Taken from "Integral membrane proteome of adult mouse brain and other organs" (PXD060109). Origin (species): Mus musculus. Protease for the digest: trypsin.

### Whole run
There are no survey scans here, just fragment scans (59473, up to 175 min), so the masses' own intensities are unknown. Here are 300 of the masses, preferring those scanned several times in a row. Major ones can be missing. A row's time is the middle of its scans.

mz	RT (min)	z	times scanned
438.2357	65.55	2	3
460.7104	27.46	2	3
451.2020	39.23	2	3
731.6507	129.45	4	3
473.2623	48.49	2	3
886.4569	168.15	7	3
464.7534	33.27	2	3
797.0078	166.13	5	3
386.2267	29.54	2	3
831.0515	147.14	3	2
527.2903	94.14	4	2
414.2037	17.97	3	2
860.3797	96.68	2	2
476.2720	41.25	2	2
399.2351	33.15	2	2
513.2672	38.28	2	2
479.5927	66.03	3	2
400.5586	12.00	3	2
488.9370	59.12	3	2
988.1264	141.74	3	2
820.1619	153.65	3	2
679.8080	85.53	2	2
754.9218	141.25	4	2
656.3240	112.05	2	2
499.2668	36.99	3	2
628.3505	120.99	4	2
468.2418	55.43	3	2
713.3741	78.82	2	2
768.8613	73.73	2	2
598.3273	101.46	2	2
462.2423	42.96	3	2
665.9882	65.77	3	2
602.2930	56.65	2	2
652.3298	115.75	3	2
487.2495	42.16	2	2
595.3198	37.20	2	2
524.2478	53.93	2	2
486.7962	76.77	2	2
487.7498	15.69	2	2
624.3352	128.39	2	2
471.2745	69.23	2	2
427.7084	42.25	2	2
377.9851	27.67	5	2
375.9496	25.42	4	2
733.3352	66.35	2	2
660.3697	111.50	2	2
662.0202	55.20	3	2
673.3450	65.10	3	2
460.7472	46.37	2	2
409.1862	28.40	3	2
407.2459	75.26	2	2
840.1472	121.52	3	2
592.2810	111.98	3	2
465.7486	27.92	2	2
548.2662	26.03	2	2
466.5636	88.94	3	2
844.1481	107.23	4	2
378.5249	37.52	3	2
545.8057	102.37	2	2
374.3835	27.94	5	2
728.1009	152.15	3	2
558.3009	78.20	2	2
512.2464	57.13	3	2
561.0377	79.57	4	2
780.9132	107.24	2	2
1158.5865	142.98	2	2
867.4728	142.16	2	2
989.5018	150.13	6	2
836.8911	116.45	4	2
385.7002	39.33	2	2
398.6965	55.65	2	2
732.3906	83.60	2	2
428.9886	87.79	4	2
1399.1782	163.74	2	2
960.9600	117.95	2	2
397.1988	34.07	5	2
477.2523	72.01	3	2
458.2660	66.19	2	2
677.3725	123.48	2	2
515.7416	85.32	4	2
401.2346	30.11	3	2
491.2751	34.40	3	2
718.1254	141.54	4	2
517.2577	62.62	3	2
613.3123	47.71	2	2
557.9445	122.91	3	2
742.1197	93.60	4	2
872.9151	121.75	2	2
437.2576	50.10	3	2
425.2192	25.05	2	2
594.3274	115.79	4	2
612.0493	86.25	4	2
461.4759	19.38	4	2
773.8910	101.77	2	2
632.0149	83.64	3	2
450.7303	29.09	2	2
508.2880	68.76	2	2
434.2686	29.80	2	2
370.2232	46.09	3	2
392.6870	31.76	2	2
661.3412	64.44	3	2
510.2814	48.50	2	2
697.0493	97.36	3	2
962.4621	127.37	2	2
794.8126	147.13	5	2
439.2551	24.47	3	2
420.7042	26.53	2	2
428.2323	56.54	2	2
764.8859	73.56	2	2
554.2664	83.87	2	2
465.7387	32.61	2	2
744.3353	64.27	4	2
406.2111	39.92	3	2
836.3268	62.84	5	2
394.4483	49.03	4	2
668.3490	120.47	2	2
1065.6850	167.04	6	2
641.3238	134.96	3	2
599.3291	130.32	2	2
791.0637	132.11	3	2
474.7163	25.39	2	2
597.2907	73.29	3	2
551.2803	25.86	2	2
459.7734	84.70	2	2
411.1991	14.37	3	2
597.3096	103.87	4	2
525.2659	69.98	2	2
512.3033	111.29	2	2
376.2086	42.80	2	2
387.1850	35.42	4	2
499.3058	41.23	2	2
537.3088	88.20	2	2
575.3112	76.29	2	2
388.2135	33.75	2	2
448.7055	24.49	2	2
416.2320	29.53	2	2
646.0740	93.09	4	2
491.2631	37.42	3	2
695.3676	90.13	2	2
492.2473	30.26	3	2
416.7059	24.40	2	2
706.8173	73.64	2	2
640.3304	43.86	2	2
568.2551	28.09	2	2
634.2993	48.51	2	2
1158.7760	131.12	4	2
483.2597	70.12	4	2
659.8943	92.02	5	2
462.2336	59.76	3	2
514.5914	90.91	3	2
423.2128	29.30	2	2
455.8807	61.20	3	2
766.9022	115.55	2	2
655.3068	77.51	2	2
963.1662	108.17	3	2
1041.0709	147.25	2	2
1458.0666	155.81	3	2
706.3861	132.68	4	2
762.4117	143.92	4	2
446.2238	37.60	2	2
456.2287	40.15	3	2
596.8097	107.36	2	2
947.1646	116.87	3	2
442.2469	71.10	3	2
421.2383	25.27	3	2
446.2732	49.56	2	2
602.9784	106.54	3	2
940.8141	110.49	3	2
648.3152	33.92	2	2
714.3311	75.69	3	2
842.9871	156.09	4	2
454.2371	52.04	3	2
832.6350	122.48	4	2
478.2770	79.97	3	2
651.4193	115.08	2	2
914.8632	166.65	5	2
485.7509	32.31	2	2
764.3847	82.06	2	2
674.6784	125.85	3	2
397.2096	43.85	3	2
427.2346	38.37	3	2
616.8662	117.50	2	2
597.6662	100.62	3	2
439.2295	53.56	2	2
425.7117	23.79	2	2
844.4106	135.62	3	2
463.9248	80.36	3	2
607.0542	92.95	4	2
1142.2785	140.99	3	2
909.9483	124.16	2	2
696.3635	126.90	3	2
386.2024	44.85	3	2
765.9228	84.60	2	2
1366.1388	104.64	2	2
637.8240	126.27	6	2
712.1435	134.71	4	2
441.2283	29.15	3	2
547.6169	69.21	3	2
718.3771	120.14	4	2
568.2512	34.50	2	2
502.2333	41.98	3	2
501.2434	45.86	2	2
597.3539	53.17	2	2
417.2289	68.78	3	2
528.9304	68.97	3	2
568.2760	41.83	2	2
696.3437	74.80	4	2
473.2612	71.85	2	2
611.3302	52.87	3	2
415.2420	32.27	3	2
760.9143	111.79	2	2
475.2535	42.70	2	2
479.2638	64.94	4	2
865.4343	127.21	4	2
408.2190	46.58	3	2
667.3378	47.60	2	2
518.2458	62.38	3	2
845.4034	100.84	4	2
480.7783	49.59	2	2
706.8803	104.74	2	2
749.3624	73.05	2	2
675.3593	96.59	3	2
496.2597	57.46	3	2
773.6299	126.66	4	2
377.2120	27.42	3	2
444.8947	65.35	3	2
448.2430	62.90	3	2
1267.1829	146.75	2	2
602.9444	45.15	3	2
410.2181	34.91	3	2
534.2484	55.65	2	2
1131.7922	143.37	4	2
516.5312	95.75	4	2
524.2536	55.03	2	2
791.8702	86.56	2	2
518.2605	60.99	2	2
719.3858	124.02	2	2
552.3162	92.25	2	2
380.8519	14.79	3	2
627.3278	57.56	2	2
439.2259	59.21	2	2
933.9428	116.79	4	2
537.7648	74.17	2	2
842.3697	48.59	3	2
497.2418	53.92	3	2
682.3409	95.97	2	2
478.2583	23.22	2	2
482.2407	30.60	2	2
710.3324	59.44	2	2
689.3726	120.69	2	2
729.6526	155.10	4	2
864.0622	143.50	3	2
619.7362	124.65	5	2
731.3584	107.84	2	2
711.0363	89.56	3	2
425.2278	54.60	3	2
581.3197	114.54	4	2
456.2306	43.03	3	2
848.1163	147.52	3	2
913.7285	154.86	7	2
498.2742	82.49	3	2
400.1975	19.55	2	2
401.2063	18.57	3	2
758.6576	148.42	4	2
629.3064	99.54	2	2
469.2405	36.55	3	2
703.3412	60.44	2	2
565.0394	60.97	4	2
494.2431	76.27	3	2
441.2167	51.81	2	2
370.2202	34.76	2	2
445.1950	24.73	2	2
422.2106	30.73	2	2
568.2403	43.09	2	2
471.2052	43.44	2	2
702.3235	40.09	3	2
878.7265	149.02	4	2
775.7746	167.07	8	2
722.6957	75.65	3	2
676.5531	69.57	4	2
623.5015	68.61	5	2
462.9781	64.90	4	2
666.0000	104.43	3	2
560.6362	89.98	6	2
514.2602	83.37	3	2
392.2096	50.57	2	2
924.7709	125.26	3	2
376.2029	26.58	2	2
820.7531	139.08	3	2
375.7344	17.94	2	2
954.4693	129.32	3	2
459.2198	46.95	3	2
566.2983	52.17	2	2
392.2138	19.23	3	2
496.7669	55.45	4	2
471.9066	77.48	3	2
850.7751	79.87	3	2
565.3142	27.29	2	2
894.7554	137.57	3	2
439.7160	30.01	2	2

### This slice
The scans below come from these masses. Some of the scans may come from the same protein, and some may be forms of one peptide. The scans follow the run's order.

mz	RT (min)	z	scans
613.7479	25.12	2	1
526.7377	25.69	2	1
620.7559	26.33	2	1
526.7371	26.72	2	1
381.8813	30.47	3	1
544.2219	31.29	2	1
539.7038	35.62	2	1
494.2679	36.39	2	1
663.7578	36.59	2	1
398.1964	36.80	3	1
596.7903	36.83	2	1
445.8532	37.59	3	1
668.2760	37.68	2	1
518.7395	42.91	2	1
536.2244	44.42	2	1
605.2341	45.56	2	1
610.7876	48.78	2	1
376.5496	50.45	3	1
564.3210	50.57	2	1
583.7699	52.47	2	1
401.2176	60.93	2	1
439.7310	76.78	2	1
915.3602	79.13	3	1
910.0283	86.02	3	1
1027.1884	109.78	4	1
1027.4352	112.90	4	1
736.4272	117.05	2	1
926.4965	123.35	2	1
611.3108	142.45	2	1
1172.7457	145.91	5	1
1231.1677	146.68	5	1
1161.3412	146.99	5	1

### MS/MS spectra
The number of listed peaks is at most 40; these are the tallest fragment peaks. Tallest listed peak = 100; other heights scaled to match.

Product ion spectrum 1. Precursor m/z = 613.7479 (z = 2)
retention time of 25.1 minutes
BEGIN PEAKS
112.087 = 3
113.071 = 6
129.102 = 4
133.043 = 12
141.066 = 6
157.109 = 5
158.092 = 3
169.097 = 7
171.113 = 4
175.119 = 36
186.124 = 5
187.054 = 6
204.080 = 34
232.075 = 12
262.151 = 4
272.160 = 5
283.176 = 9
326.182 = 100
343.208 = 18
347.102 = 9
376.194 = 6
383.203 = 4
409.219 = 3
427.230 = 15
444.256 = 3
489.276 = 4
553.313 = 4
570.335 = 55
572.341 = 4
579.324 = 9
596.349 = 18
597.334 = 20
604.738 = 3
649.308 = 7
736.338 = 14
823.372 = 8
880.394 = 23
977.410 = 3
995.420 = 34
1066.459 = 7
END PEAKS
Likeliest peptide: C(cam)ADGSSC(cam)INSR
ID confidence: 0.99
Protein: Low-density lipoprotein receptor-related protein 2 (Lrp2, A2ARV4)
What each peak is: 112.09: immonium R-NH3, 133.04: a1, 157.11: y1-H2O, 158.09: y1-NH3, 175.12: y1, 204.08: a2, 232.08: b2, 262.15: y2, 347.10: b3, 376.19: y3, 489.28: y4, 604.74: p-H2O(2+), 649.31: y5, 736.34: y6, 823.37: y7, 880.39: y8, 977.41: y9-H2O, 995.42: y9, 1066.46: y10

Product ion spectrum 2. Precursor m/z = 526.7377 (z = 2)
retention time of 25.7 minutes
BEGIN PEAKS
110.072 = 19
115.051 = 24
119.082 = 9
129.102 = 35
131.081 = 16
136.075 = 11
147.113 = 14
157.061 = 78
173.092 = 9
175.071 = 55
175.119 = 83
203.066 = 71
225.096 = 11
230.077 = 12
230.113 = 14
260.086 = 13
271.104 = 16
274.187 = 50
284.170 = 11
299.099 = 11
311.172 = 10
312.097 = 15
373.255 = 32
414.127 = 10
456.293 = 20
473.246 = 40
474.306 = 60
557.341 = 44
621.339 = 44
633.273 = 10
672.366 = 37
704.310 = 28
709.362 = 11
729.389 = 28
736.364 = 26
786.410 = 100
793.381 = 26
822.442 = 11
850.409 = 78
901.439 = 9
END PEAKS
Likeliest peptide: SDGGDM(ox)TVVR
ID confidence: 0.99
Protein: Low-density lipoprotein receptor-related protein 2 (Lrp2, A2ARV4)
What each peak is: 115.05: int. GG, 175.07: a2, 175.12: y1, 203.07: b2, 230.08: int. DGG, 260.09: b3, 274.19: y2, 299.10: b4-H2O, 311.17: y5(2+), 373.26: y3, 414.13: b5-H2O, 456.29: y4-H2O, 474.31: y4, 557.34: y5-CH4SO, 621.34: y5, 672.37: y6-CH4SO, 729.39: y7-CH4SO, 736.36: y6, 786.41: y8-CH4SO, 793.38: y7, 850.41: y8, 901.44: y9-CH4SO

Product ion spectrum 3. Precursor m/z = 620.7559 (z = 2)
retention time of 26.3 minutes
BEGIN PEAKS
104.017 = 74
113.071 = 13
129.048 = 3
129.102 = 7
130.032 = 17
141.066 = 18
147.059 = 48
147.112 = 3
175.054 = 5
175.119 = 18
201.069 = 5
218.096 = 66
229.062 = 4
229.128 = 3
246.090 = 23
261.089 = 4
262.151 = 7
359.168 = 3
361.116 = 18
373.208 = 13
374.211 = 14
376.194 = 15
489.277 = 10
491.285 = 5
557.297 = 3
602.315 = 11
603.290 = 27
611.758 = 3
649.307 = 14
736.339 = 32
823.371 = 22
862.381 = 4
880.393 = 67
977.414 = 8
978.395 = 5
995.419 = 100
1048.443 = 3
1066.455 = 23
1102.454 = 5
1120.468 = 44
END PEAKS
Compared with scan 1, the neutral mass is about 14.02 Da heavier. Shared peaks include that scan's y3, y4, y5, y6, y7, y8, y9 and y10. Moved by the same mass: scan 1's b2 to 246.09, b3 to 361.12.
Likeliest peptide: C(pam)ADGSSC(cam)INSR
ID confidence: 0.90
Protein: Low-density lipoprotein receptor-related protein 2 (Lrp2, A2ARV4)
What each peak is: 147.06: a1, 175.12: y1, 218.10: a2, 246.09: b2, 262.15: y2, 359.17: y3-NH3, 361.12: b3, 376.19: y3, 489.28: y4, 649.31: y5, 736.34: y6, 823.37: y7, 862.38: y8-H2O, 880.39: y8, 977.41: y9-H2O, 978.40: y9-NH3, 995.42: y9, 1048.44: y10-H2O, 1066.46: y10

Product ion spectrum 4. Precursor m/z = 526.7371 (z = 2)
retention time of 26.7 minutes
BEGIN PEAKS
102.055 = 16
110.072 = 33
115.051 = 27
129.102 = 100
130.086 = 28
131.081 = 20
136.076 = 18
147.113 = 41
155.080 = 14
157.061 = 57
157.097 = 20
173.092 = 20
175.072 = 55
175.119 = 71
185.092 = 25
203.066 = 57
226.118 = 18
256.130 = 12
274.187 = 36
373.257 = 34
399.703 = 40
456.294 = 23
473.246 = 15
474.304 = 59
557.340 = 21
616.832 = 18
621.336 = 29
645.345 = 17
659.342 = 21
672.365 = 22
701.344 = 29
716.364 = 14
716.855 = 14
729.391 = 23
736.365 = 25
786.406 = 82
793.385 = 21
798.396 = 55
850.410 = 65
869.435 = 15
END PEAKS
The same precursor as scan 2. Recurring here: that scan's y1, y2, y3, y4, y5, y6, y7 and y8.
Likeliest peptide: SDGGDM(ox)TVVR
ID confidence: 0.99
Protein: Low-density lipoprotein receptor-related protein 2 (Lrp2, A2ARV4)
What each peak is: 175.07: a2, 175.12: y1, 203.07: b2, 274.19: y2, 373.26: y3, 456.29: y4-H2O, 474.30: y4, 557.34: y5-CH4SO, 621.34: y5, 672.37: y6-CH4SO, 729.39: y7-CH4SO, 736.37: y6, 786.41: y8-CH4SO, 793.39: y7, 850.41: y8

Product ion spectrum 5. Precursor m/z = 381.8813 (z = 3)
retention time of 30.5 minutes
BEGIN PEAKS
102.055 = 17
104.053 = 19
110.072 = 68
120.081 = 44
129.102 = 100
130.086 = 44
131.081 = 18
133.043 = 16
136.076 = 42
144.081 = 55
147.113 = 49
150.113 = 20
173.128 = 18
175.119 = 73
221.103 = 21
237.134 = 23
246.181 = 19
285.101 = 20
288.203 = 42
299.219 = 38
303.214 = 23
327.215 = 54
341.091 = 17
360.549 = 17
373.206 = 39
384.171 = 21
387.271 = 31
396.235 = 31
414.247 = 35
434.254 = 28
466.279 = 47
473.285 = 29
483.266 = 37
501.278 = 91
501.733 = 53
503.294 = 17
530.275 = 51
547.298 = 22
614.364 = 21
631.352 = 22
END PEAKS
Likeliest peptide: RGISSIM(ox)HVK
ID confidence: 0.99
Protein: Low-density lipoprotein receptor-related protein 2 (Lrp2, A2ARV4)
What each peak is: 104.05: immonium M, 110.07: immonium H, 129.10: y1-H2O, 130.09: y1-NH3, 147.11: y1, 246.18: y2, 299.22: a3, 327.22: b3, 360.55: p-CH4SO(3+), 384.17: int. M(ox)HV, 396.24: b4-H2O, 414.25: b4, 466.28: y4-CH4SO, 473.29: a5, 483.27: b5-H2O, 501.28: b5, 530.28: y4, 614.36: b6

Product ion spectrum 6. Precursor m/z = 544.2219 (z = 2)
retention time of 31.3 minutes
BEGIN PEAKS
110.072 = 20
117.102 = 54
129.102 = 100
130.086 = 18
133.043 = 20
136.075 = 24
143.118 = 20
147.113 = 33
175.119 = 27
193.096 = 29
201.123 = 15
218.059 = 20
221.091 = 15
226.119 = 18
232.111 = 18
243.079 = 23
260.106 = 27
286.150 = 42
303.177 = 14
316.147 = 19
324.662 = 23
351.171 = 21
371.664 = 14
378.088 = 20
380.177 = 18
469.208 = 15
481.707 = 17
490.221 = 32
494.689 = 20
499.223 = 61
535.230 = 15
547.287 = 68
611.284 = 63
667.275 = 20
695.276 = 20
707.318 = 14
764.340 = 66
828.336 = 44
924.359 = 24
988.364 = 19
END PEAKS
Likeliest peptide: VC(cam)GC(cam)PYGM(ox)K
ID confidence: 0.99
Protein: Low-density lipoprotein receptor-related protein 2 (Lrp2, A2ARV4)
What each peak is: 129.10: y1-H2O, 130.09: y1-NH3, 133.04: immonium C(cam), 136.08: immonium Y, 147.11: y1, 232.11: a2, 260.11: b2, 351.17: y3, 378.09: int. C(cam)GC(cam), 494.69: y8(2+), 547.29: y5-CH4SO, 611.28: y5, 707.32: y6-CH4SO, 764.34: y7-CH4SO, 828.34: y7, 988.36: y8

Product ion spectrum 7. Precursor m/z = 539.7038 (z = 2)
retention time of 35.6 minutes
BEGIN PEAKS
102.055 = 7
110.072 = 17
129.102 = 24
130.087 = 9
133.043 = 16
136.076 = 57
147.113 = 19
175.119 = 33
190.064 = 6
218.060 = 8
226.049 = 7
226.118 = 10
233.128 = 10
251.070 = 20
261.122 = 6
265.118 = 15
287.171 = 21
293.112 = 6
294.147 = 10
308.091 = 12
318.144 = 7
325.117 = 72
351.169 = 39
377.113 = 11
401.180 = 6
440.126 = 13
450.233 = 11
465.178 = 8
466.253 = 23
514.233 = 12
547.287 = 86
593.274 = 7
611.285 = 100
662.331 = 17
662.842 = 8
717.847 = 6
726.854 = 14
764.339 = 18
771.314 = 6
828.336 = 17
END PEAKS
Against scan 6, this peptide measures about 9.04 Da lighter. Recurring here: that scan's y1, y3, y5 and y7. Moved by the same mass: scan 6's b2 to 251.07.
Likeliest peptide: VC(triox)GC(cam)PYGM(ox)K
ID confidence: 0.90
Protein: Low-density lipoprotein receptor-related protein 2 (Lrp2, A2ARV4)
What each peak is: 129.10: y1-H2O, 130.09: y1-NH3, 133.04: immonium C(cam), 136.08: immonium Y, 147.11: y1, 251.07: b2, 287.17: y3-CH4SO, 294.15: y2, 308.09: b3, 318.14: int. PYG, 351.17: y3, 450.23: y4-CH4SO, 465.18: int. PYGM(ox), 514.23: y4, 547.29: y5-CH4SO, 611.29: y5, 764.34: y7-CH4SO, 771.31: y6, 828.34: y7

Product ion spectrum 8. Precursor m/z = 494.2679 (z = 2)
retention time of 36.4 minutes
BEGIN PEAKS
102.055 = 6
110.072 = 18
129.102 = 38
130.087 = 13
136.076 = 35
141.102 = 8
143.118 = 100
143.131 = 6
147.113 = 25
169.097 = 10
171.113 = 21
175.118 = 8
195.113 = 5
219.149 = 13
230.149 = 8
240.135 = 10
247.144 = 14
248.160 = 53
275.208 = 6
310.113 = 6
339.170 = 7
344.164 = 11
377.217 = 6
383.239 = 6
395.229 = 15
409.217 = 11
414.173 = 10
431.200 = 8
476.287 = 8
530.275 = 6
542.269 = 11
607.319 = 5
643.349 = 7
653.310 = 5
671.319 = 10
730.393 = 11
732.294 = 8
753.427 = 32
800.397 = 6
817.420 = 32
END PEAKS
Compared with scan 5, the neutral mass is about 156.10 Da lighter. The peaks in common include that scan's y1 and y4. Moved by the same mass: scan 5's b3 to 171.11 (b2 here).
Likeliest peptide: GISSIM(ox)HVK
ID confidence: 0.99
Protein: Low-density lipoprotein receptor-related protein 2 (Lrp2, A2ARV4)
What each peak is: 110.07: immonium H, 129.10: y1-H2O, 130.09: y1-NH3, 143.12: a2, 147.11: y1, 171.11: b2, 230.15: a3, 240.14: b3-H2O, 377.22: y7-CH4SO(2+), 383.24: y3, 409.22: y7(2+), 530.28: y4, 643.35: y5, 730.39: y6, 753.43: y7-CH4SO, 800.40: y7-NH3, 817.42: y7

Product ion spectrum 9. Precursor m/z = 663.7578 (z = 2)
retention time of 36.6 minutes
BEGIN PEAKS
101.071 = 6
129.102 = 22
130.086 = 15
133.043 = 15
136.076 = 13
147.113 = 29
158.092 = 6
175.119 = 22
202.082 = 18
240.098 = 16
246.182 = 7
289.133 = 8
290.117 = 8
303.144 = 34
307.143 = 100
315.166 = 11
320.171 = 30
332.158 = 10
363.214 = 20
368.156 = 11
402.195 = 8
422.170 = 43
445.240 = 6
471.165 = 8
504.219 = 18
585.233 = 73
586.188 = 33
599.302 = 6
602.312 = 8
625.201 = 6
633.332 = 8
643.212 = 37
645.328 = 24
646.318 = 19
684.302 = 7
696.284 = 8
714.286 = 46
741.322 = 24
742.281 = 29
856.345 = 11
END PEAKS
Likeliest peptide: YRC(triox)DGVYDC(cam)K
ID confidence: 0.90
Protein: Low-density lipoprotein receptor-related protein 2 (Lrp2, A2ARV4)
What each peak is: 129.10: y1-H2O, 130.09: y1-NH3, 133.04: immonium C(cam), 136.08: immonium Y, 147.11: y1, 289.13: y2-H2O, 290.12: y2-NH3, 303.14: b2-NH3, 307.14: y2, 320.17: b2, 422.17: y3, 471.17: b3, 585.23: y4, 586.19: b4, 625.20: b5-H2O, 643.21: b5, 684.30: y5, 714.29: a6, 741.32: y6, 742.28: b6, 856.35: y7

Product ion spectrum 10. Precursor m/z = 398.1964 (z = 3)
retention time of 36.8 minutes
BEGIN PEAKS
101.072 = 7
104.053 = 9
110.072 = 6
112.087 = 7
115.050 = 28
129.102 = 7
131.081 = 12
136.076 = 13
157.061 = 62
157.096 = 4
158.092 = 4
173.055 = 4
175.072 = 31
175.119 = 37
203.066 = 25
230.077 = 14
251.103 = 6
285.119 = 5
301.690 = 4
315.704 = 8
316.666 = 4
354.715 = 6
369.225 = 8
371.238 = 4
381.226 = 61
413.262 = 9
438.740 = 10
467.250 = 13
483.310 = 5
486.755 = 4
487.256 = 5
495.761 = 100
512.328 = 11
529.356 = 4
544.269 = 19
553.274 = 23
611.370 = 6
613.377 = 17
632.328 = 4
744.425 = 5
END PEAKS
Relative to scan 2, the neutral mass is about 140.11 Da heavier. Recurring here: that scan's b2 and y1. Shifted by that mass, divided by the ion's charge: that scan's y5(2+) to 381.23 (y6(2+) here).
Likeliest peptide: SDGGDMTVVRR
ID confidence: 0.99
Protein: Low-density lipoprotein receptor-related protein 2 (Lrp2, A2ARV4)
What each peak is: 104.05: immonium M, 112.09: immonium R-NH3, 115.05: int. GG, 158.09: y1-NH3, 173.06: int. DG, 175.07: a2, 175.12: y1, 203.07: b2, 230.08: int. DGG, 315.70: y5(2+), 381.23: y6(2+), 413.26: y3-NH3, 438.74: y7(2+), 467.25: y8(2+), 486.76: y9-H2O(2+), 495.76: y9(2+), 512.33: y4-NH3, 529.36: y4, 544.27: y10-H2O(2+), 553.27: y10(2+), 613.38: y5-NH3, 744.43: y6-NH3

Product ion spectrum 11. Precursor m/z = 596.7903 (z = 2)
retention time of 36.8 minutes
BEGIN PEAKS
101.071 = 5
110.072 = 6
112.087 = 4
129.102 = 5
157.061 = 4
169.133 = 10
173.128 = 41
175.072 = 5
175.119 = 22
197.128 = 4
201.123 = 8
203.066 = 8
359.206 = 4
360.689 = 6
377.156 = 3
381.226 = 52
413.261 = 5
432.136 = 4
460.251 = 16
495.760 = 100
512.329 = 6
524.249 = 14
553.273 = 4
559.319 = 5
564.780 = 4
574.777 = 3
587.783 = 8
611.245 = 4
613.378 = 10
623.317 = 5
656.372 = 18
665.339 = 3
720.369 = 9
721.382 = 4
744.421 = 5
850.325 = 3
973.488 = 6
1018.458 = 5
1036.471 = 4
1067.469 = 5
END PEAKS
Same neutral mass as scan 10, in a different charge state and at about the same time. The peaks in common include that scan's b2, y1, y6(2+), y9(2+) and y10(2+).
Likeliest peptide: SDGGDMTVVRR
ID confidence: 0.90
Protein: Low-density lipoprotein receptor-related protein 2 (Lrp2, A2ARV4)
What each peak is: 112.09: immonium R-NH3, 175.07: a2, 175.12: y1, 203.07: b2, 381.23: y6(2+), 413.26: y3-NH3, 432.14: b5, 495.76: y9(2+), 512.33: y4-NH3, 553.27: y10(2+), 587.78: p-H2O(2+), 613.38: y5-NH3, 744.42: y6-NH3, 973.49: y9-NH3, 1018.46: b10
Apparently also in the isolation window: TVQQHAGETDPVTTM(ox)R, charge 3, m/z 596.28; its peaks: 201.12: b2, 524.25: y4, 623.32: y5, 665.34: b6, 720.37: y6, 1067.47: b10

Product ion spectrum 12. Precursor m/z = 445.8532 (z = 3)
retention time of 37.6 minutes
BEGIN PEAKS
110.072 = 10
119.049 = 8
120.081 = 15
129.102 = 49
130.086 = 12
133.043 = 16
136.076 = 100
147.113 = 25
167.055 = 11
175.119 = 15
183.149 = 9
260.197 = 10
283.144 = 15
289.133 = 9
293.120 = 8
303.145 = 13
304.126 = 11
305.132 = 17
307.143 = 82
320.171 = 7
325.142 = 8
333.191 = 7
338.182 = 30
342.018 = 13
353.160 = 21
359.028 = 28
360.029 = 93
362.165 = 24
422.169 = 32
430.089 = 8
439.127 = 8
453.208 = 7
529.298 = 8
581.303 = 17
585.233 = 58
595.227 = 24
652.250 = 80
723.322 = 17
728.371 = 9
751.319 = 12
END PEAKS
Against scan 9, this peptide measures about 9.04 Da heavier. Shared peaks include that scan's b2, y1, y2, y3 and y4. Shifted by that mass: that scan's b4 to 595.23, b5 to 652.25, b6 to 751.32.
Likeliest peptide: YRC(cam)DGVYDC(cam)K
ID confidence: 0.99
Protein: Low-density lipoprotein receptor-related protein 2 (Lrp2, A2ARV4)
What each peak is: 129.10: y1-H2O, 130.09: y1-NH3, 133.04: immonium C(cam), 136.08: immonium Y, 147.11: y1, 289.13: y2-H2O, 293.12: y4(2+), 303.15: b2-NH3, 307.14: y2, 320.17: b2, 422.17: y3, 439.13: int. YDC(cam), 585.23: y4, 595.23: b4, 652.25: b5, 723.32: a6, 751.32: b6

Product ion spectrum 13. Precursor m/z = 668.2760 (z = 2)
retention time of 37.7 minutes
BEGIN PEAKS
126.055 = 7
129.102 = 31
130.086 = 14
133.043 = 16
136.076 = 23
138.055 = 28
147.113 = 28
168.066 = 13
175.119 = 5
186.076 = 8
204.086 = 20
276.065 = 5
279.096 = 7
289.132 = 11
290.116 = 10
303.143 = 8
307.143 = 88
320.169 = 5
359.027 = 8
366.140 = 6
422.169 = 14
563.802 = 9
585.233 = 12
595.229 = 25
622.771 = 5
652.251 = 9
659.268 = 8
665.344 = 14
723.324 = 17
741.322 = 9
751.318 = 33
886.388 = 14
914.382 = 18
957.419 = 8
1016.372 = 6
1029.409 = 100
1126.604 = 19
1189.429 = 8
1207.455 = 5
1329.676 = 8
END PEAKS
The same neutral mass as scan 12, at another charge and at about the same time. Recurring here: that scan's b2, b4, b5, b6, y1, y2, y3 and y4.
Likeliest peptide: YRC(cam)DGVYDC(cam)K
ID confidence: 0.99
Protein: Low-density lipoprotein receptor-related protein 2 (Lrp2, A2ARV4)
What each peak is: 129.10: y1-H2O, 130.09: y1-NH3, 133.04: immonium C(cam), 136.08: immonium Y, 147.11: y1, 276.07: int. C(cam)D, 279.10: int. YD, 289.13: y2-H2O, 290.12: y2-NH3, 303.14: b2-NH3, 307.14: y2, 320.17: b2, 422.17: y3, 585.23: y4, 595.23: b4, 652.25: b5, 659.27: p-H2O(2+), 723.32: a6, 741.32: y6, 751.32: b6, 886.39: a7, 914.38: b7, 1016.37: y8, 1029.41: b8, 1189.43: b9

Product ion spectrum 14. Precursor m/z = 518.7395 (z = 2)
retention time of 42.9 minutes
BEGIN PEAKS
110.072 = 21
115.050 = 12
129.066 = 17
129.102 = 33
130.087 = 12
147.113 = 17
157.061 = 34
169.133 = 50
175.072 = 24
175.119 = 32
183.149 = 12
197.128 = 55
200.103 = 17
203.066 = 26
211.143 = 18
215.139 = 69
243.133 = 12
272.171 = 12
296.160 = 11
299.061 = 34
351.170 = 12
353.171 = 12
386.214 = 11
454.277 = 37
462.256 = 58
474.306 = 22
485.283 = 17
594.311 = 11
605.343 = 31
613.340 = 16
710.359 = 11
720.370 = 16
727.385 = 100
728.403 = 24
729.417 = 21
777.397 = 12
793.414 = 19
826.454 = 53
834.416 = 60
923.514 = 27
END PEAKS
Against scan 4, this peptide measures about 16.00 Da lighter. Recurring here: scan 4's b2, y1 and y4. Moved by the same mass: scan 4's y5 to 605.34, y6 to 720.37, y7 to 777.40, y8 to 834.42.
Likeliest peptide: SDGGDMTVVR
ID confidence: 0.99
Protein: Low-density lipoprotein receptor-related protein 2 (Lrp2, A2ARV4)
What each peak is: 175.07: a2, 175.12: y1, 203.07: b2, 474.31: y4, 605.34: y5, 720.37: y6, 777.40: y7, 834.42: y8

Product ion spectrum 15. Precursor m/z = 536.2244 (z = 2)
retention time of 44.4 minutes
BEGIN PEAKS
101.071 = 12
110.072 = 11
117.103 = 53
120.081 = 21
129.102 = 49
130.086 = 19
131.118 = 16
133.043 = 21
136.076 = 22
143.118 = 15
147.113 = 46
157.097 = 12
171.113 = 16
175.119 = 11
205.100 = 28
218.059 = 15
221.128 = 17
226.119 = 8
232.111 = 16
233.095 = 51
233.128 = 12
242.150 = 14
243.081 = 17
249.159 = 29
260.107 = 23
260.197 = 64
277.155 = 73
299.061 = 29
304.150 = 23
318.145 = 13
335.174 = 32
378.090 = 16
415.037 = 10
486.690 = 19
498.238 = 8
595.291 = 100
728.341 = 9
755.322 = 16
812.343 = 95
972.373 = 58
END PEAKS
Compared with scan 6, this peptide measures about 16.00 Da lighter. Recurring here: scan 6's b2 and y1. Shifted by that mass, divided by the ion's charge: that scan's y3 to 335.17, y5 to 595.29, y7 to 812.34, y8 to 972.37, y8(2+) to 486.69.
Likeliest peptide: VC(cam)GC(cam)PYGMK
ID confidence: 0.99
Protein: Low-density lipoprotein receptor-related protein 2 (Lrp2, A2ARV4)
What each peak is: 129.10: y1-H2O, 130.09: y1-NH3, 133.04: immonium C(cam), 136.08: immonium Y, 147.11: y1, 218.06: int. C(cam)G, 232.11: a2, 260.11: b2, 318.15: y3-NH3, 335.17: y3, 378.09: int. C(cam)GC(cam), 486.69: y8(2+), 498.24: y4, 595.29: y5, 755.32: y6, 812.34: y7, 972.37: y8

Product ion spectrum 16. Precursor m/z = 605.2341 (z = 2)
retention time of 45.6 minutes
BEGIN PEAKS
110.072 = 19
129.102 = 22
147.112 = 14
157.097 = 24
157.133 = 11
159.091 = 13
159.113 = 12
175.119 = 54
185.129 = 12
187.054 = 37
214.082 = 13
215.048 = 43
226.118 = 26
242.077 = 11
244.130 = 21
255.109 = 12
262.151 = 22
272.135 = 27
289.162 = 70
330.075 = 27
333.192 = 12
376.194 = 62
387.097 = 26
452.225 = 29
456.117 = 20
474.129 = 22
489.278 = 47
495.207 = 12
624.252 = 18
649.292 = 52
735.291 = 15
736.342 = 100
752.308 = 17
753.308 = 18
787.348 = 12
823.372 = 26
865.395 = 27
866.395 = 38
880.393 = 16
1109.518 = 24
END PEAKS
Against scan 1, the neutral mass is about 17.03 Da lighter. Recurring here: scan 1's y1, y2, y3, y4, y6, y7 and y8. Shifted by that mass: that scan's b2 to 215.05, b3 to 330.08.
Likeliest peptide: C(pyrocam)ADGSSC(cam)INSR
ID confidence: 0.75
Protein: Low-density lipoprotein receptor-related protein 2 (Lrp2, A2ARV4), if the peptide is right
What each peak is: 175.12: y1, 187.05: a2, 215.05: b2, 262.15: y2, 330.08: b3, 376.19: y3, 387.10: b4, 456.12: b5-H2O, 474.13: b5, 489.28: y4, 736.34: y6, 823.37: y7, 880.39: y8

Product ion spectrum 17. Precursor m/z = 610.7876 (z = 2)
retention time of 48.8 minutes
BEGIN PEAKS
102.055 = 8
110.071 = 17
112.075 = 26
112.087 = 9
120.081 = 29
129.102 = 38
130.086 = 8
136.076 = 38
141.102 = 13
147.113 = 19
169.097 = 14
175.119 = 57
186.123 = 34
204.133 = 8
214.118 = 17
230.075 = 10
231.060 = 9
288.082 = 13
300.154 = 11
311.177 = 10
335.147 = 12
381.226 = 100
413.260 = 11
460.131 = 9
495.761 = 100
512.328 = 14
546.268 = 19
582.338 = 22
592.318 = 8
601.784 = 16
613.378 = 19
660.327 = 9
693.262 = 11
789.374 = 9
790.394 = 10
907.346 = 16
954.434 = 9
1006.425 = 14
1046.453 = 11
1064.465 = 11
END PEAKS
Likeliest peptide: (fo)-SDGGDMTVVRR
ID confidence: 0.35
Protein: Low-density lipoprotein receptor-related protein 2 (Lrp2, A2ARV4), if the peptide is right
What each peak is: 112.09: immonium R-NH3, 175.12: y1, 230.08: int. DGG, 231.06: b2, 288.08: b3, 381.23: y6(2+), 413.26: y3-NH3, 460.13: b5, 495.76: y9(2+), 512.33: y4-NH3, 601.78: p-H2O(2+), 613.38: y5-NH3, 1046.45: b10

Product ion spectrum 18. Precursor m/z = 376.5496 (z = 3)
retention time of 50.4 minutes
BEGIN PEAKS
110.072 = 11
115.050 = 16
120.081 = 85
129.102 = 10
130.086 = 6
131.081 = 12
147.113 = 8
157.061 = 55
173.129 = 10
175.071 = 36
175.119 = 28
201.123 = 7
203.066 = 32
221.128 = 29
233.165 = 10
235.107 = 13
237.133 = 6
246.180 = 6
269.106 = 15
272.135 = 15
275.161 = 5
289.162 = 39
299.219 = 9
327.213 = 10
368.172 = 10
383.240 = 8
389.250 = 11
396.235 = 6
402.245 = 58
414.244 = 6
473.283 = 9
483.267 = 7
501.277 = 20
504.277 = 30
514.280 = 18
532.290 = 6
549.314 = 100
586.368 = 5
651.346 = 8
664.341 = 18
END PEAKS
Against scan 5, the neutral mass is about 16.00 Da lighter. Shared peaks include that scan's b3, b4, b5, y1 and y2. Moved by the same mass: scan 5's y4 to 514.28.
Likeliest peptide: RGISSIMHVK
ID confidence: 0.90
Protein: Low-density lipoprotein receptor-related protein 2 (Lrp2, A2ARV4)
What each peak is: 110.07: immonium H, 129.10: y1-H2O, 130.09: y1-NH3, 147.11: y1, 246.18: y2, 299.22: a3, 327.21: b3, 383.24: y3, 396.24: b4-H2O, 414.24: b4, 473.28: a5, 483.27: b5-H2O, 501.28: b5, 514.28: y4

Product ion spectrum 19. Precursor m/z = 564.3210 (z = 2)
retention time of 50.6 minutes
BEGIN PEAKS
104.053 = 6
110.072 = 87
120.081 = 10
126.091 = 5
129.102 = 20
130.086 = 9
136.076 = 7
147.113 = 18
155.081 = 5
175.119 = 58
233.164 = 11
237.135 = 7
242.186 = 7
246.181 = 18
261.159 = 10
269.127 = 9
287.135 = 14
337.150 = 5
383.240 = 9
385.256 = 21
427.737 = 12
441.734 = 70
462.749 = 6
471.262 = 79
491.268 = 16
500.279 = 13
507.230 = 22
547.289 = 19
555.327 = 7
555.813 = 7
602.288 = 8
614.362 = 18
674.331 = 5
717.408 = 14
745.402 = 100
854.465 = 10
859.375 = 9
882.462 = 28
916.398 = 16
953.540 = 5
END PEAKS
The same neutral mass as scan 18, at another charge and at about the same time. Recurring here: that scan's y1, y2 and y3.
Likeliest peptide: RGISSIMHVK
ID confidence: 0.90
Protein: Low-density lipoprotein receptor-related protein 2 (Lrp2, A2ARV4)
What each peak is: 104.05: immonium M, 110.07: immonium H, 129.10: y1-H2O, 130.09: y1-NH3, 147.11: y1, 237.14: int. HV, 246.18: y2, 383.24: y3, 441.73: b8(2+), 491.27: b9(2+), 555.81: p-NH3(2+), 614.36: b6, 717.41: a7, 745.40: b7, 854.47: a8, 882.46: b8
Apparently also in the isolation window: GGPGDEDDPLR, charge 2, m/z 564.25; its peaks: 175.12: y1, 269.13: b4, 385.26: y3, 500.28: y4, 859.38: y7, 916.40: y8

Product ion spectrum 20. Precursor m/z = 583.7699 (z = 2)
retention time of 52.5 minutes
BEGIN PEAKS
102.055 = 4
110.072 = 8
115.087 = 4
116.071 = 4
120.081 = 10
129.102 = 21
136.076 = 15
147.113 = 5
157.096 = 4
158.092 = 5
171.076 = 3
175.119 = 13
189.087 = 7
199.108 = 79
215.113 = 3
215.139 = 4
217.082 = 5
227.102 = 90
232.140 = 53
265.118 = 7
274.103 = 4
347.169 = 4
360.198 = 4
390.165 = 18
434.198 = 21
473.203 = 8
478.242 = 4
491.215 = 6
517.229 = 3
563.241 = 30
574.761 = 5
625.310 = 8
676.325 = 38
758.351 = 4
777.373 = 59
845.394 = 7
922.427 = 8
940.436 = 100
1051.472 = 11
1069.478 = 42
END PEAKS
Likeliest peptide: PEYTLESDGR
ID confidence: 0.99
Protein: Low-density lipoprotein receptor-related protein 2 (Lrp2, A2ARV4)
What each peak is: 102.06: immonium E, 136.08: immonium Y, 158.09: y1-NH3, 175.12: y1, 189.09: int. ES-CO, 199.11: a2, 215.11: y2-NH3, 215.14: int. TL, 217.08: int. ES, 227.10: b2, 232.14: y2, 265.12: int. YT, 347.17: y3, 390.17: b3, 434.20: y4, 473.20: b4-H2O, 491.22: b4, 563.24: y5, 574.76: p-H2O(2+), 676.33: y6, 777.37: y7, 922.43: y8-H2O, 940.44: y8, 1051.47: y9-H2O, 1069.48: y9

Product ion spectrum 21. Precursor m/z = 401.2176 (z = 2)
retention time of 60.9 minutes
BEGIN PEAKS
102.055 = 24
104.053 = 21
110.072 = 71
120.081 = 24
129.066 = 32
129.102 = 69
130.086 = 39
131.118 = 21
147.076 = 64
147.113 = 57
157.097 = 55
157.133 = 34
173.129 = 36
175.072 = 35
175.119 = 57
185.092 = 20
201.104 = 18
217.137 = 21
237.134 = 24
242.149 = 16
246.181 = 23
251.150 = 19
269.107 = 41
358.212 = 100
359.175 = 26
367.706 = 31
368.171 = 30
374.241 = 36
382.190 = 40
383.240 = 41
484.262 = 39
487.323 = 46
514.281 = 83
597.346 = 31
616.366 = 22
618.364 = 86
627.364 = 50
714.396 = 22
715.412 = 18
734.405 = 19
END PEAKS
Against scan 18, this peptide measures about 326.21 Da lighter. Shared peaks include that scan's y1, y2, y3 and y4. Moved by the same mass: that scan's b5 to 175.07 (b2 here).
Likeliest peptide: SSIMHVK
ID confidence: 0.99
Protein: Low-density lipoprotein receptor-related protein 2 (Lrp2, A2ARV4)
What each peak is: 104.05: immonium M, 110.07: immonium H, 129.10: y1-H2O, 130.09: y1-NH3, 147.08: a2, 147.11: y1, 175.07: b2, 246.18: y2, 382.19: int. IMH, 383.24: y3, 514.28: y4, 627.36: y5, 714.40: y6

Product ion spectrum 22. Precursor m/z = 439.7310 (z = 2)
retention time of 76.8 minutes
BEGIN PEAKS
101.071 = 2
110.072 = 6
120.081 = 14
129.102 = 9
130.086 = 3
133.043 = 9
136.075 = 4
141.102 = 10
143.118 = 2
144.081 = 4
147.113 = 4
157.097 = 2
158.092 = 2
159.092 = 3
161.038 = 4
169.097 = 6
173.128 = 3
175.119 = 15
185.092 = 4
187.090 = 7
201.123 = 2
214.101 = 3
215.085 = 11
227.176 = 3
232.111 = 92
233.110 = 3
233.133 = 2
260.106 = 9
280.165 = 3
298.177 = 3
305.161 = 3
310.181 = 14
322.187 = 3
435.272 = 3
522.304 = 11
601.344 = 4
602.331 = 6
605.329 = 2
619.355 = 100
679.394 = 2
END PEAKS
Likeliest peptide: C(cam)VPSIFR
ID confidence: 0.99
Protein: Low-density lipoprotein receptor-related protein 2 (Lrp2, A2ARV4)
What each peak is: 120.08: immonium F, 133.04: a1, 157.10: int. PS-CO, 158.09: y1-NH3, 173.13: int. SI-CO, 175.12: y1, 185.09: int. PS, 201.12: int. SI, 232.11: a2, 260.11: b2, 280.17: int. PSI-H2O, 298.18: int. PSI, 305.16: y2-NH3, 310.18: y5(2+), 322.19: y2, 435.27: y3, 522.30: y4, 601.34: y5-H2O, 602.33: y5-NH3, 619.36: y5

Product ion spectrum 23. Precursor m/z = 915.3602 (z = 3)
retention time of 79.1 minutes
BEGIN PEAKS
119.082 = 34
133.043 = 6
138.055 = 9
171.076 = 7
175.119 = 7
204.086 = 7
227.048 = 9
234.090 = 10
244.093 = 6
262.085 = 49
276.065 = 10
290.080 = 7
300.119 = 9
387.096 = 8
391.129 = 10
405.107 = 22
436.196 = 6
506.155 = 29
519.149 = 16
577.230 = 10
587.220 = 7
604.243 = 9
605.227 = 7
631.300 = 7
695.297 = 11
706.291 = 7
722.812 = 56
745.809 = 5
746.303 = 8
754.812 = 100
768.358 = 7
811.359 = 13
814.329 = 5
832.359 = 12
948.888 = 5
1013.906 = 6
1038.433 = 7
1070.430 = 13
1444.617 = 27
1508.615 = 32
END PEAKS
Likeliest peptide: TC(cam)EDVNEC(cam)DIPGFC(cam)SQHC(cam)VNM(ox)R
ID confidence: 0.99
Protein: Low-density lipoprotein receptor-related protein 2 (Lrp2, A2ARV4)
What each peak is: 133.04: immonium C(cam), 175.12: y1, 234.09: a2, 244.09: int. NE, 262.09: b2, 276.07: int. C(cam)D, 290.08: int. C(cam)E, 387.10: int. C(cam)ED-H2O, 391.13: b3, 405.11: int. C(cam)ED, 436.20: y3, 506.16: b4, 519.15: int. NEC(cam)D, 577.23: a5, 587.22: b5-H2O, 604.24: y9(2+), 605.23: b5, 631.30: y5-CH4SO, 695.30: y5, 706.29: y11(2+), 722.81: y12-CH4SO(2+), 745.81: y12-H2O(2+), 746.30: y12-NH3(2+), 754.81: y12(2+), 768.36: y6-CH4SO, 811.36: y13(2+), 832.36: y6, 948.89: y15(2+), 1038.43: y17-CH4SO(2+), 1070.43: y17(2+), 1444.62: y12-CH4SO, 1508.62: y12

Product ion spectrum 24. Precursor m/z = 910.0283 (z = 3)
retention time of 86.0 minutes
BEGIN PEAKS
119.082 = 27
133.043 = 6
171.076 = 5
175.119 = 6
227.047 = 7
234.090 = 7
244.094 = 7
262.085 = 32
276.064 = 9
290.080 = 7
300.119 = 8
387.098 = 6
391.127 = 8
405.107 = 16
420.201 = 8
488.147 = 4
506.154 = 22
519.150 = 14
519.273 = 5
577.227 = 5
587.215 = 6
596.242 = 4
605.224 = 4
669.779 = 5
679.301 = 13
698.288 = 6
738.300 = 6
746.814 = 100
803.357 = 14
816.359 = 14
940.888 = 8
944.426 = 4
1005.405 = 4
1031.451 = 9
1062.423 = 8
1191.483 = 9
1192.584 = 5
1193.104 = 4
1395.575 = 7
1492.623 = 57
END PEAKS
Against scan 23, this peptide measures about 16.00 Da lighter. Recurring here: that scan's b2, b3, b4, b5 and y1. Moved by the same mass, divided by the ion's charge: that scan's y3 to 420.20, y5 to 679.30, y6 to 816.36, y9(2+) to 596.24, y11(2+) to 698.29.
Likeliest peptide: TC(cam)EDVNEC(cam)DIPGFC(cam)SQHC(cam)VNMR
ID confidence: 0.99
Protein: Low-density lipoprotein receptor-related protein 2 (Lrp2, A2ARV4)
What each peak is: 133.04: immonium C(cam), 175.12: y1, 234.09: a2, 244.09: int. NE, 262.09: b2, 276.06: int. C(cam)D, 290.08: int. C(cam)E, 387.10: int. C(cam)ED-H2O, 391.13: b3, 405.11: int. C(cam)ED, 420.20: y3, 488.15: b4-H2O, 506.15: b4, 519.15: int. NEC(cam)D, 519.27: y4, 577.23: a5, 587.22: b5-H2O, 596.24: y9(2+), 605.22: b5, 669.78: y10(2+), 679.30: y5, 698.29: y11(2+), 738.30: y12-NH3(2+), 746.81: y12(2+), 803.36: y13(2+), 816.36: y6, 940.89: y15(2+), 944.43: y7, 1005.41: y16(2+), 1031.45: y8, 1062.42: y17(2+), 1191.48: y9, 1395.58: y11, 1492.62: y12

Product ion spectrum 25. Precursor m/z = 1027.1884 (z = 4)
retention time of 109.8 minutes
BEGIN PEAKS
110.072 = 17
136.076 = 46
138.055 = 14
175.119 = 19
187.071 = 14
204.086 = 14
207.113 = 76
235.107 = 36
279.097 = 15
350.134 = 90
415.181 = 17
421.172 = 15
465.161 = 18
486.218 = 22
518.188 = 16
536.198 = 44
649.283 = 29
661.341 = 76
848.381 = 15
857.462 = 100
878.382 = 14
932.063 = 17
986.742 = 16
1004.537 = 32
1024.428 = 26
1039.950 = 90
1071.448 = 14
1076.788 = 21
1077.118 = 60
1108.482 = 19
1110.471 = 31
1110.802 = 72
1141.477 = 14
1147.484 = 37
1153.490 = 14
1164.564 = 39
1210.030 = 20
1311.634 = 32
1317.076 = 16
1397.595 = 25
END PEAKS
Likeliest peptide: AYDADLQTGTNYC(cam)SQTTHPNGDC(cam)SHFC(cam)FPVPNFQR
ID confidence: 0.99
Protein: Low-density lipoprotein receptor-related protein 2 (Lrp2, A2ARV4)
What each peak is: 110.07: immonium H, 136.08: immonium Y, 175.12: y1, 187.07: int. DA, 207.11: a2, 235.11: b2, 279.10: int. YD, 350.13: b3, 415.18: int. DADL, 421.17: b4, 465.16: int. YDAD, 518.19: b5-H2O, 536.20: b5, 649.28: b6, 661.34: y5, 848.38: y13(2+), 857.46: y7, 878.38: b8, 1004.54: y8, 1039.95: y17(2+), 1076.79: y27(3+), 1077.12: y27(3+)+i, 1108.48: y18(2+), 1110.47: y28(3+), 1110.80: y28(3+)+i, 1164.56: y9, 1311.63: y10, 1317.08: y22(2+)

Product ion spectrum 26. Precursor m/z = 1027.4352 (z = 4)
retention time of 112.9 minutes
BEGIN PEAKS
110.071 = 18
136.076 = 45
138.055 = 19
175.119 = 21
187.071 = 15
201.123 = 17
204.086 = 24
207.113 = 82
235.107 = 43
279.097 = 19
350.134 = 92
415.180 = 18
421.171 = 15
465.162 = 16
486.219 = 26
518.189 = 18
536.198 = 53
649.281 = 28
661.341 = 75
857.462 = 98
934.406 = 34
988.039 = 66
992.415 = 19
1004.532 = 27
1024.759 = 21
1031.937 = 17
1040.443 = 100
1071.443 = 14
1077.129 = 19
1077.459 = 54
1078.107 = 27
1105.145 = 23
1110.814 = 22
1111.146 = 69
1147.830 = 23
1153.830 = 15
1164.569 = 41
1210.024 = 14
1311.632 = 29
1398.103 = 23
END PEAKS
Compared with scan 25, the neutral mass is about 0.99 Da heavier. Recurring here: scan 25's b5, b6, y1, y5, y7, y8, y9 and y10. Moved by the same mass, divided by the ion's charge: scan 25's y17(2+) to 1040.44.
Likeliest peptide: AYDADLQTGTNYC(cam)SQTTHPN(deam)GDC(cam)SHFC(cam)FPVPNFQR
ID confidence: 0.85
Protein: Low-density lipoprotein receptor-related protein 2 (Lrp2, A2ARV4)
What each peak is: 110.07: immonium H, 136.08: immonium Y, 175.12: y1, 187.07: int. DA, 207.11: a2, 235.11: b2, 279.10: int. YD, 350.13: b3, 415.18: int. DADL, 421.17: b4, 465.16: int. YDAD, 518.19: b5-H2O, 536.20: b5, 649.28: b6, 661.34: y5, 857.46: y7, 934.41: y15(2+), 1004.53: y8, 1031.94: y17-NH3(2+), 1040.44: y17(2+), 1164.57: y9, 1210.02: y20(2+), 1311.63: y10

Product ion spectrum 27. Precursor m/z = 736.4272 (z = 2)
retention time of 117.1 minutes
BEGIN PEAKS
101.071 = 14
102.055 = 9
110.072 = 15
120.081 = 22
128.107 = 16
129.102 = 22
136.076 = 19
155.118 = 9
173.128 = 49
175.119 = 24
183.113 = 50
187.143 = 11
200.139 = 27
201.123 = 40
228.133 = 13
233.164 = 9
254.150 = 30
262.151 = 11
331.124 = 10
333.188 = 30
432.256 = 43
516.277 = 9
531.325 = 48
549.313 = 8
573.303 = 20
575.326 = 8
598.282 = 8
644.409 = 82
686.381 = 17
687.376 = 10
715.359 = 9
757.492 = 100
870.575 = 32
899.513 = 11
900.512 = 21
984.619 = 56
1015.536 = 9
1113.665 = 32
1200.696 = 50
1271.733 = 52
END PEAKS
Likeliest peptide: VTASENLLLVVASR
ID confidence: 0.99
Protein: Low-density lipoprotein receptor-related protein 2 (Lrp2, A2ARV4)
What each peak is: 102.06: immonium E, 173.13: a2, 175.12: y1, 183.11: b2-H2O, 200.14: int. NL-CO, 201.12: b2, 228.13: int. NL, 254.15: b3-H2O, 262.15: y2, 331.12: int. SEN, 333.19: y3, 432.26: y4, 531.33: y5, 644.41: y6, 715.36: b7, 757.49: y7, 870.58: y8, 984.62: y9, 1113.67: y10, 1200.70: y11, 1271.73: y12

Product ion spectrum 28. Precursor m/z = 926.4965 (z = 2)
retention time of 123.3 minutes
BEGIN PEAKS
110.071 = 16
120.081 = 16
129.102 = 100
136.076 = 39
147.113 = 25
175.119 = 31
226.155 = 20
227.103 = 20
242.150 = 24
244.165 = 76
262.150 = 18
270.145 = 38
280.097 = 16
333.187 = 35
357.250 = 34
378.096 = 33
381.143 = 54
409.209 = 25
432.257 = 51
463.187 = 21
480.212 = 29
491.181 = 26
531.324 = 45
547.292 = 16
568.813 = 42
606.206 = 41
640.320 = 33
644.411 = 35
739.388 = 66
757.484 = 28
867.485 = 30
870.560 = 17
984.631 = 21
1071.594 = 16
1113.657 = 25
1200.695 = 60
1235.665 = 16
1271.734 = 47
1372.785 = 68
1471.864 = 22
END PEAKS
Compared with scan 27, this peptide measures about 380.14 Da heavier. The peaks in common include scan 27's y4, y5, y6, y7, y9, y10, y11 and y12.
Likeliest peptide: TC(triox)KVTASENLLLVVASR
ID confidence: 0.60
Protein: Low-density lipoprotein receptor-related protein 2 (Lrp2, A2ARV4), if the peptide is right
What each peak is: 175.12: y1, 262.15: y2, 280.10: int. C(triox)K, 333.19: y3, 381.14: b3, 432.26: y4, 463.19: b4-NH3, 480.21: b4, 531.32: y5, 644.41: y6, 757.48: y7, 984.63: y9, 1113.66: y10, 1200.70: y11, 1271.73: y12, 1372.79: y13, 1471.86: y14

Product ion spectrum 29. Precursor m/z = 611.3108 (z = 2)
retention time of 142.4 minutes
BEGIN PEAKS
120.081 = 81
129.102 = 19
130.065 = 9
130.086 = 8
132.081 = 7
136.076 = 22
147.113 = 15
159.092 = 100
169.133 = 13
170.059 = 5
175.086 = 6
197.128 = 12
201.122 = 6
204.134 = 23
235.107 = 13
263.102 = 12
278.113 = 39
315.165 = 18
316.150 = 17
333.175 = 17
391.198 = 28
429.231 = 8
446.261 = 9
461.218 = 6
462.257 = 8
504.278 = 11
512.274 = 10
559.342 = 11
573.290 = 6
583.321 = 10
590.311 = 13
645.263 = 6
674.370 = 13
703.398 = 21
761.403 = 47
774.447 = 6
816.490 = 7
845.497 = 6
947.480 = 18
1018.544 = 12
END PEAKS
Likeliest peptide: (fo)-VFWSDLLEGK
ID confidence: 0.90
Protein: Low-density lipoprotein receptor-related protein 2 (Lrp2, A2ARV4)
What each peak is: 120.08: immonium F, 129.10: y1-H2O, 130.09: y1-NH3, 147.11: y1, 159.09: immonium W, 204.13: y2, 315.17: y3-H2O, 316.15: y3-NH3, 333.18: y3, 429.23: y4-NH3, 446.26: y4, 461.22: b3, 559.34: y5, 645.26: b5-H2O, 674.37: y6, 761.40: y7, 947.48: y8

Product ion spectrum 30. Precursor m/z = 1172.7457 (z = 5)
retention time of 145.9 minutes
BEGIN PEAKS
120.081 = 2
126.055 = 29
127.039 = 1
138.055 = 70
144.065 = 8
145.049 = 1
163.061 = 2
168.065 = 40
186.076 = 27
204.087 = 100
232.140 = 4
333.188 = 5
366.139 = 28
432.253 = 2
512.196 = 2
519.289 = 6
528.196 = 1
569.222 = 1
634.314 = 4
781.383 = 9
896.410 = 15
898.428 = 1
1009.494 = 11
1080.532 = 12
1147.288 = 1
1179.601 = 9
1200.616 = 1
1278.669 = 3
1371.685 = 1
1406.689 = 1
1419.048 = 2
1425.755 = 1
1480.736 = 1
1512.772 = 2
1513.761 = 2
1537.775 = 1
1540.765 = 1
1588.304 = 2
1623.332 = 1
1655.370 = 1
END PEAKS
Likeliest peptide: unassigned

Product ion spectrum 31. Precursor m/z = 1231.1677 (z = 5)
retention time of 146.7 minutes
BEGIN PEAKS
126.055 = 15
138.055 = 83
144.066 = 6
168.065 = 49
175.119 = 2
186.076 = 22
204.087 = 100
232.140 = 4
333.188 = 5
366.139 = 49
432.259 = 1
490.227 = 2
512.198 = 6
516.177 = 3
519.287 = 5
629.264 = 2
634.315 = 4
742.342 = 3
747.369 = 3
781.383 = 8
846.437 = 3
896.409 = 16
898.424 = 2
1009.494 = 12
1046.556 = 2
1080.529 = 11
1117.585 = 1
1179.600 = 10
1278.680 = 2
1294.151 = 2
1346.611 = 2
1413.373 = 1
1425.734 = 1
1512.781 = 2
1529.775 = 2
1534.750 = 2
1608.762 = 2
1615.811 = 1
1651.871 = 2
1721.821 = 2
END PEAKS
Likeliest peptide: unidentified

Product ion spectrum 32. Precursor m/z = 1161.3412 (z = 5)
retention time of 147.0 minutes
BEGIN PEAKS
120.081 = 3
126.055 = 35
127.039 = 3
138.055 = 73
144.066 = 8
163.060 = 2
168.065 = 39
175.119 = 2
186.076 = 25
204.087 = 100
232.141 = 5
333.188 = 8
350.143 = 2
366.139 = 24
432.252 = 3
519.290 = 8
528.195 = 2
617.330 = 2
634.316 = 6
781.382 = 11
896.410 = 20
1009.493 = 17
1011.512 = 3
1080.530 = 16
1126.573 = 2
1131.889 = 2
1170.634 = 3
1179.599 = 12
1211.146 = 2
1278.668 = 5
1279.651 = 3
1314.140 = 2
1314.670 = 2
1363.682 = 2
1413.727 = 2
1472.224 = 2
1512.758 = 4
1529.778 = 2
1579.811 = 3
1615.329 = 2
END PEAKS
Likeliest peptide: not identified

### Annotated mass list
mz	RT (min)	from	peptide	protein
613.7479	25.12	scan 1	C(cam)ADGSSC(cam)INSR	Lrp2
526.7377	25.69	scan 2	SDGGDM(ox)TVVR	Lrp2
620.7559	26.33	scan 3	C(pam)ADGSSC(cam)INSR	Lrp2
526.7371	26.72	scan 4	SDGGDM(ox)TVVR	Lrp2
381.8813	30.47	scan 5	RGISSIM(ox)HVK	Lrp2
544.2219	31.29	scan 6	VC(cam)GC(cam)PYGM(ox)K	Lrp2
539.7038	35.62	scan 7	VC(triox)GC(cam)PYGM(ox)K	Lrp2
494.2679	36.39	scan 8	GISSIM(ox)HVK	Lrp2
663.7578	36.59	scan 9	YRC(triox)DGVYDC(cam)K	Lrp2
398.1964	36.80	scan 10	SDGGDMTVVRR	Lrp2
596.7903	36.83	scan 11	SDGGDMTVVRR	Lrp2
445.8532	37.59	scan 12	YRC(cam)DGVYDC(cam)K	Lrp2
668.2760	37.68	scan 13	YRC(cam)DGVYDC(cam)K	Lrp2
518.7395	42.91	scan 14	SDGGDMTVVR	Lrp2
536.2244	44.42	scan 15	VC(cam)GC(cam)PYGMK	Lrp2
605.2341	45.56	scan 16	C(pyrocam)ADGSSC(cam)INSR (uncertain)	Lrp2, if the peptide is right
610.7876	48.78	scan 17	(fo)-SDGGDMTVVRR (only a guess)	Lrp2, if the peptide is right
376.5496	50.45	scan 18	RGISSIMHVK	Lrp2
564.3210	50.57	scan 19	RGISSIMHVK	Lrp2
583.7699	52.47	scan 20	PEYTLESDGR	Lrp2
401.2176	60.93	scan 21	SSIMHVK	Lrp2
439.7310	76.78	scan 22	C(cam)VPSIFR	Lrp2
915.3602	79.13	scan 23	TC(cam)EDVNEC(cam)DIPGFC(cam)SQHC(cam)VNM(ox)R	Lrp2
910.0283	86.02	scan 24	TC(cam)EDVNEC(cam)DIPGFC(cam)SQHC(cam)VNMR	Lrp2
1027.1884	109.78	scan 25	AYDADLQTGTNYC(cam)SQTTHPNGDC(cam)SHFC(cam)FPVPNFQR	Lrp2
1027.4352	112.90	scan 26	AYDADLQTGTNYC(cam)SQTTHPN(deam)GDC(cam)SHFC(cam)FPVPNFQR	Lrp2
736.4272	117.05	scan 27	VTASENLLLVVASR	Lrp2
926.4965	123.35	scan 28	TC(triox)KVTASENLLLVVASR (uncertain)	Lrp2, if the peptide is right
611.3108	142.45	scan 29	(fo)-VFWSDLLEGK	Lrp2
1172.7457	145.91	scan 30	unknown	-
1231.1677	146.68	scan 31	unknown	-
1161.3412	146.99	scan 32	unknown	-

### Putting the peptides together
- Scans 1, 2, 3, 4, 5, 6, 7, 8, 9, 10, 11, 12, 13, 14, 15, 18, 19, 20, 21, 22, 23, 24, 25, 26, 27 and 29: 14 peptides of Low-density lipoprotein receptor-related protein 2 (Lrp2, A2ARV4). These scans cover residues 941-1004, 1037-1043, 1195-1215, 1388-1409, 1418-1427, 1431-1444 and 1481-1490 of its 4660 residues. Scans 16, 17 and 28 may belong here too.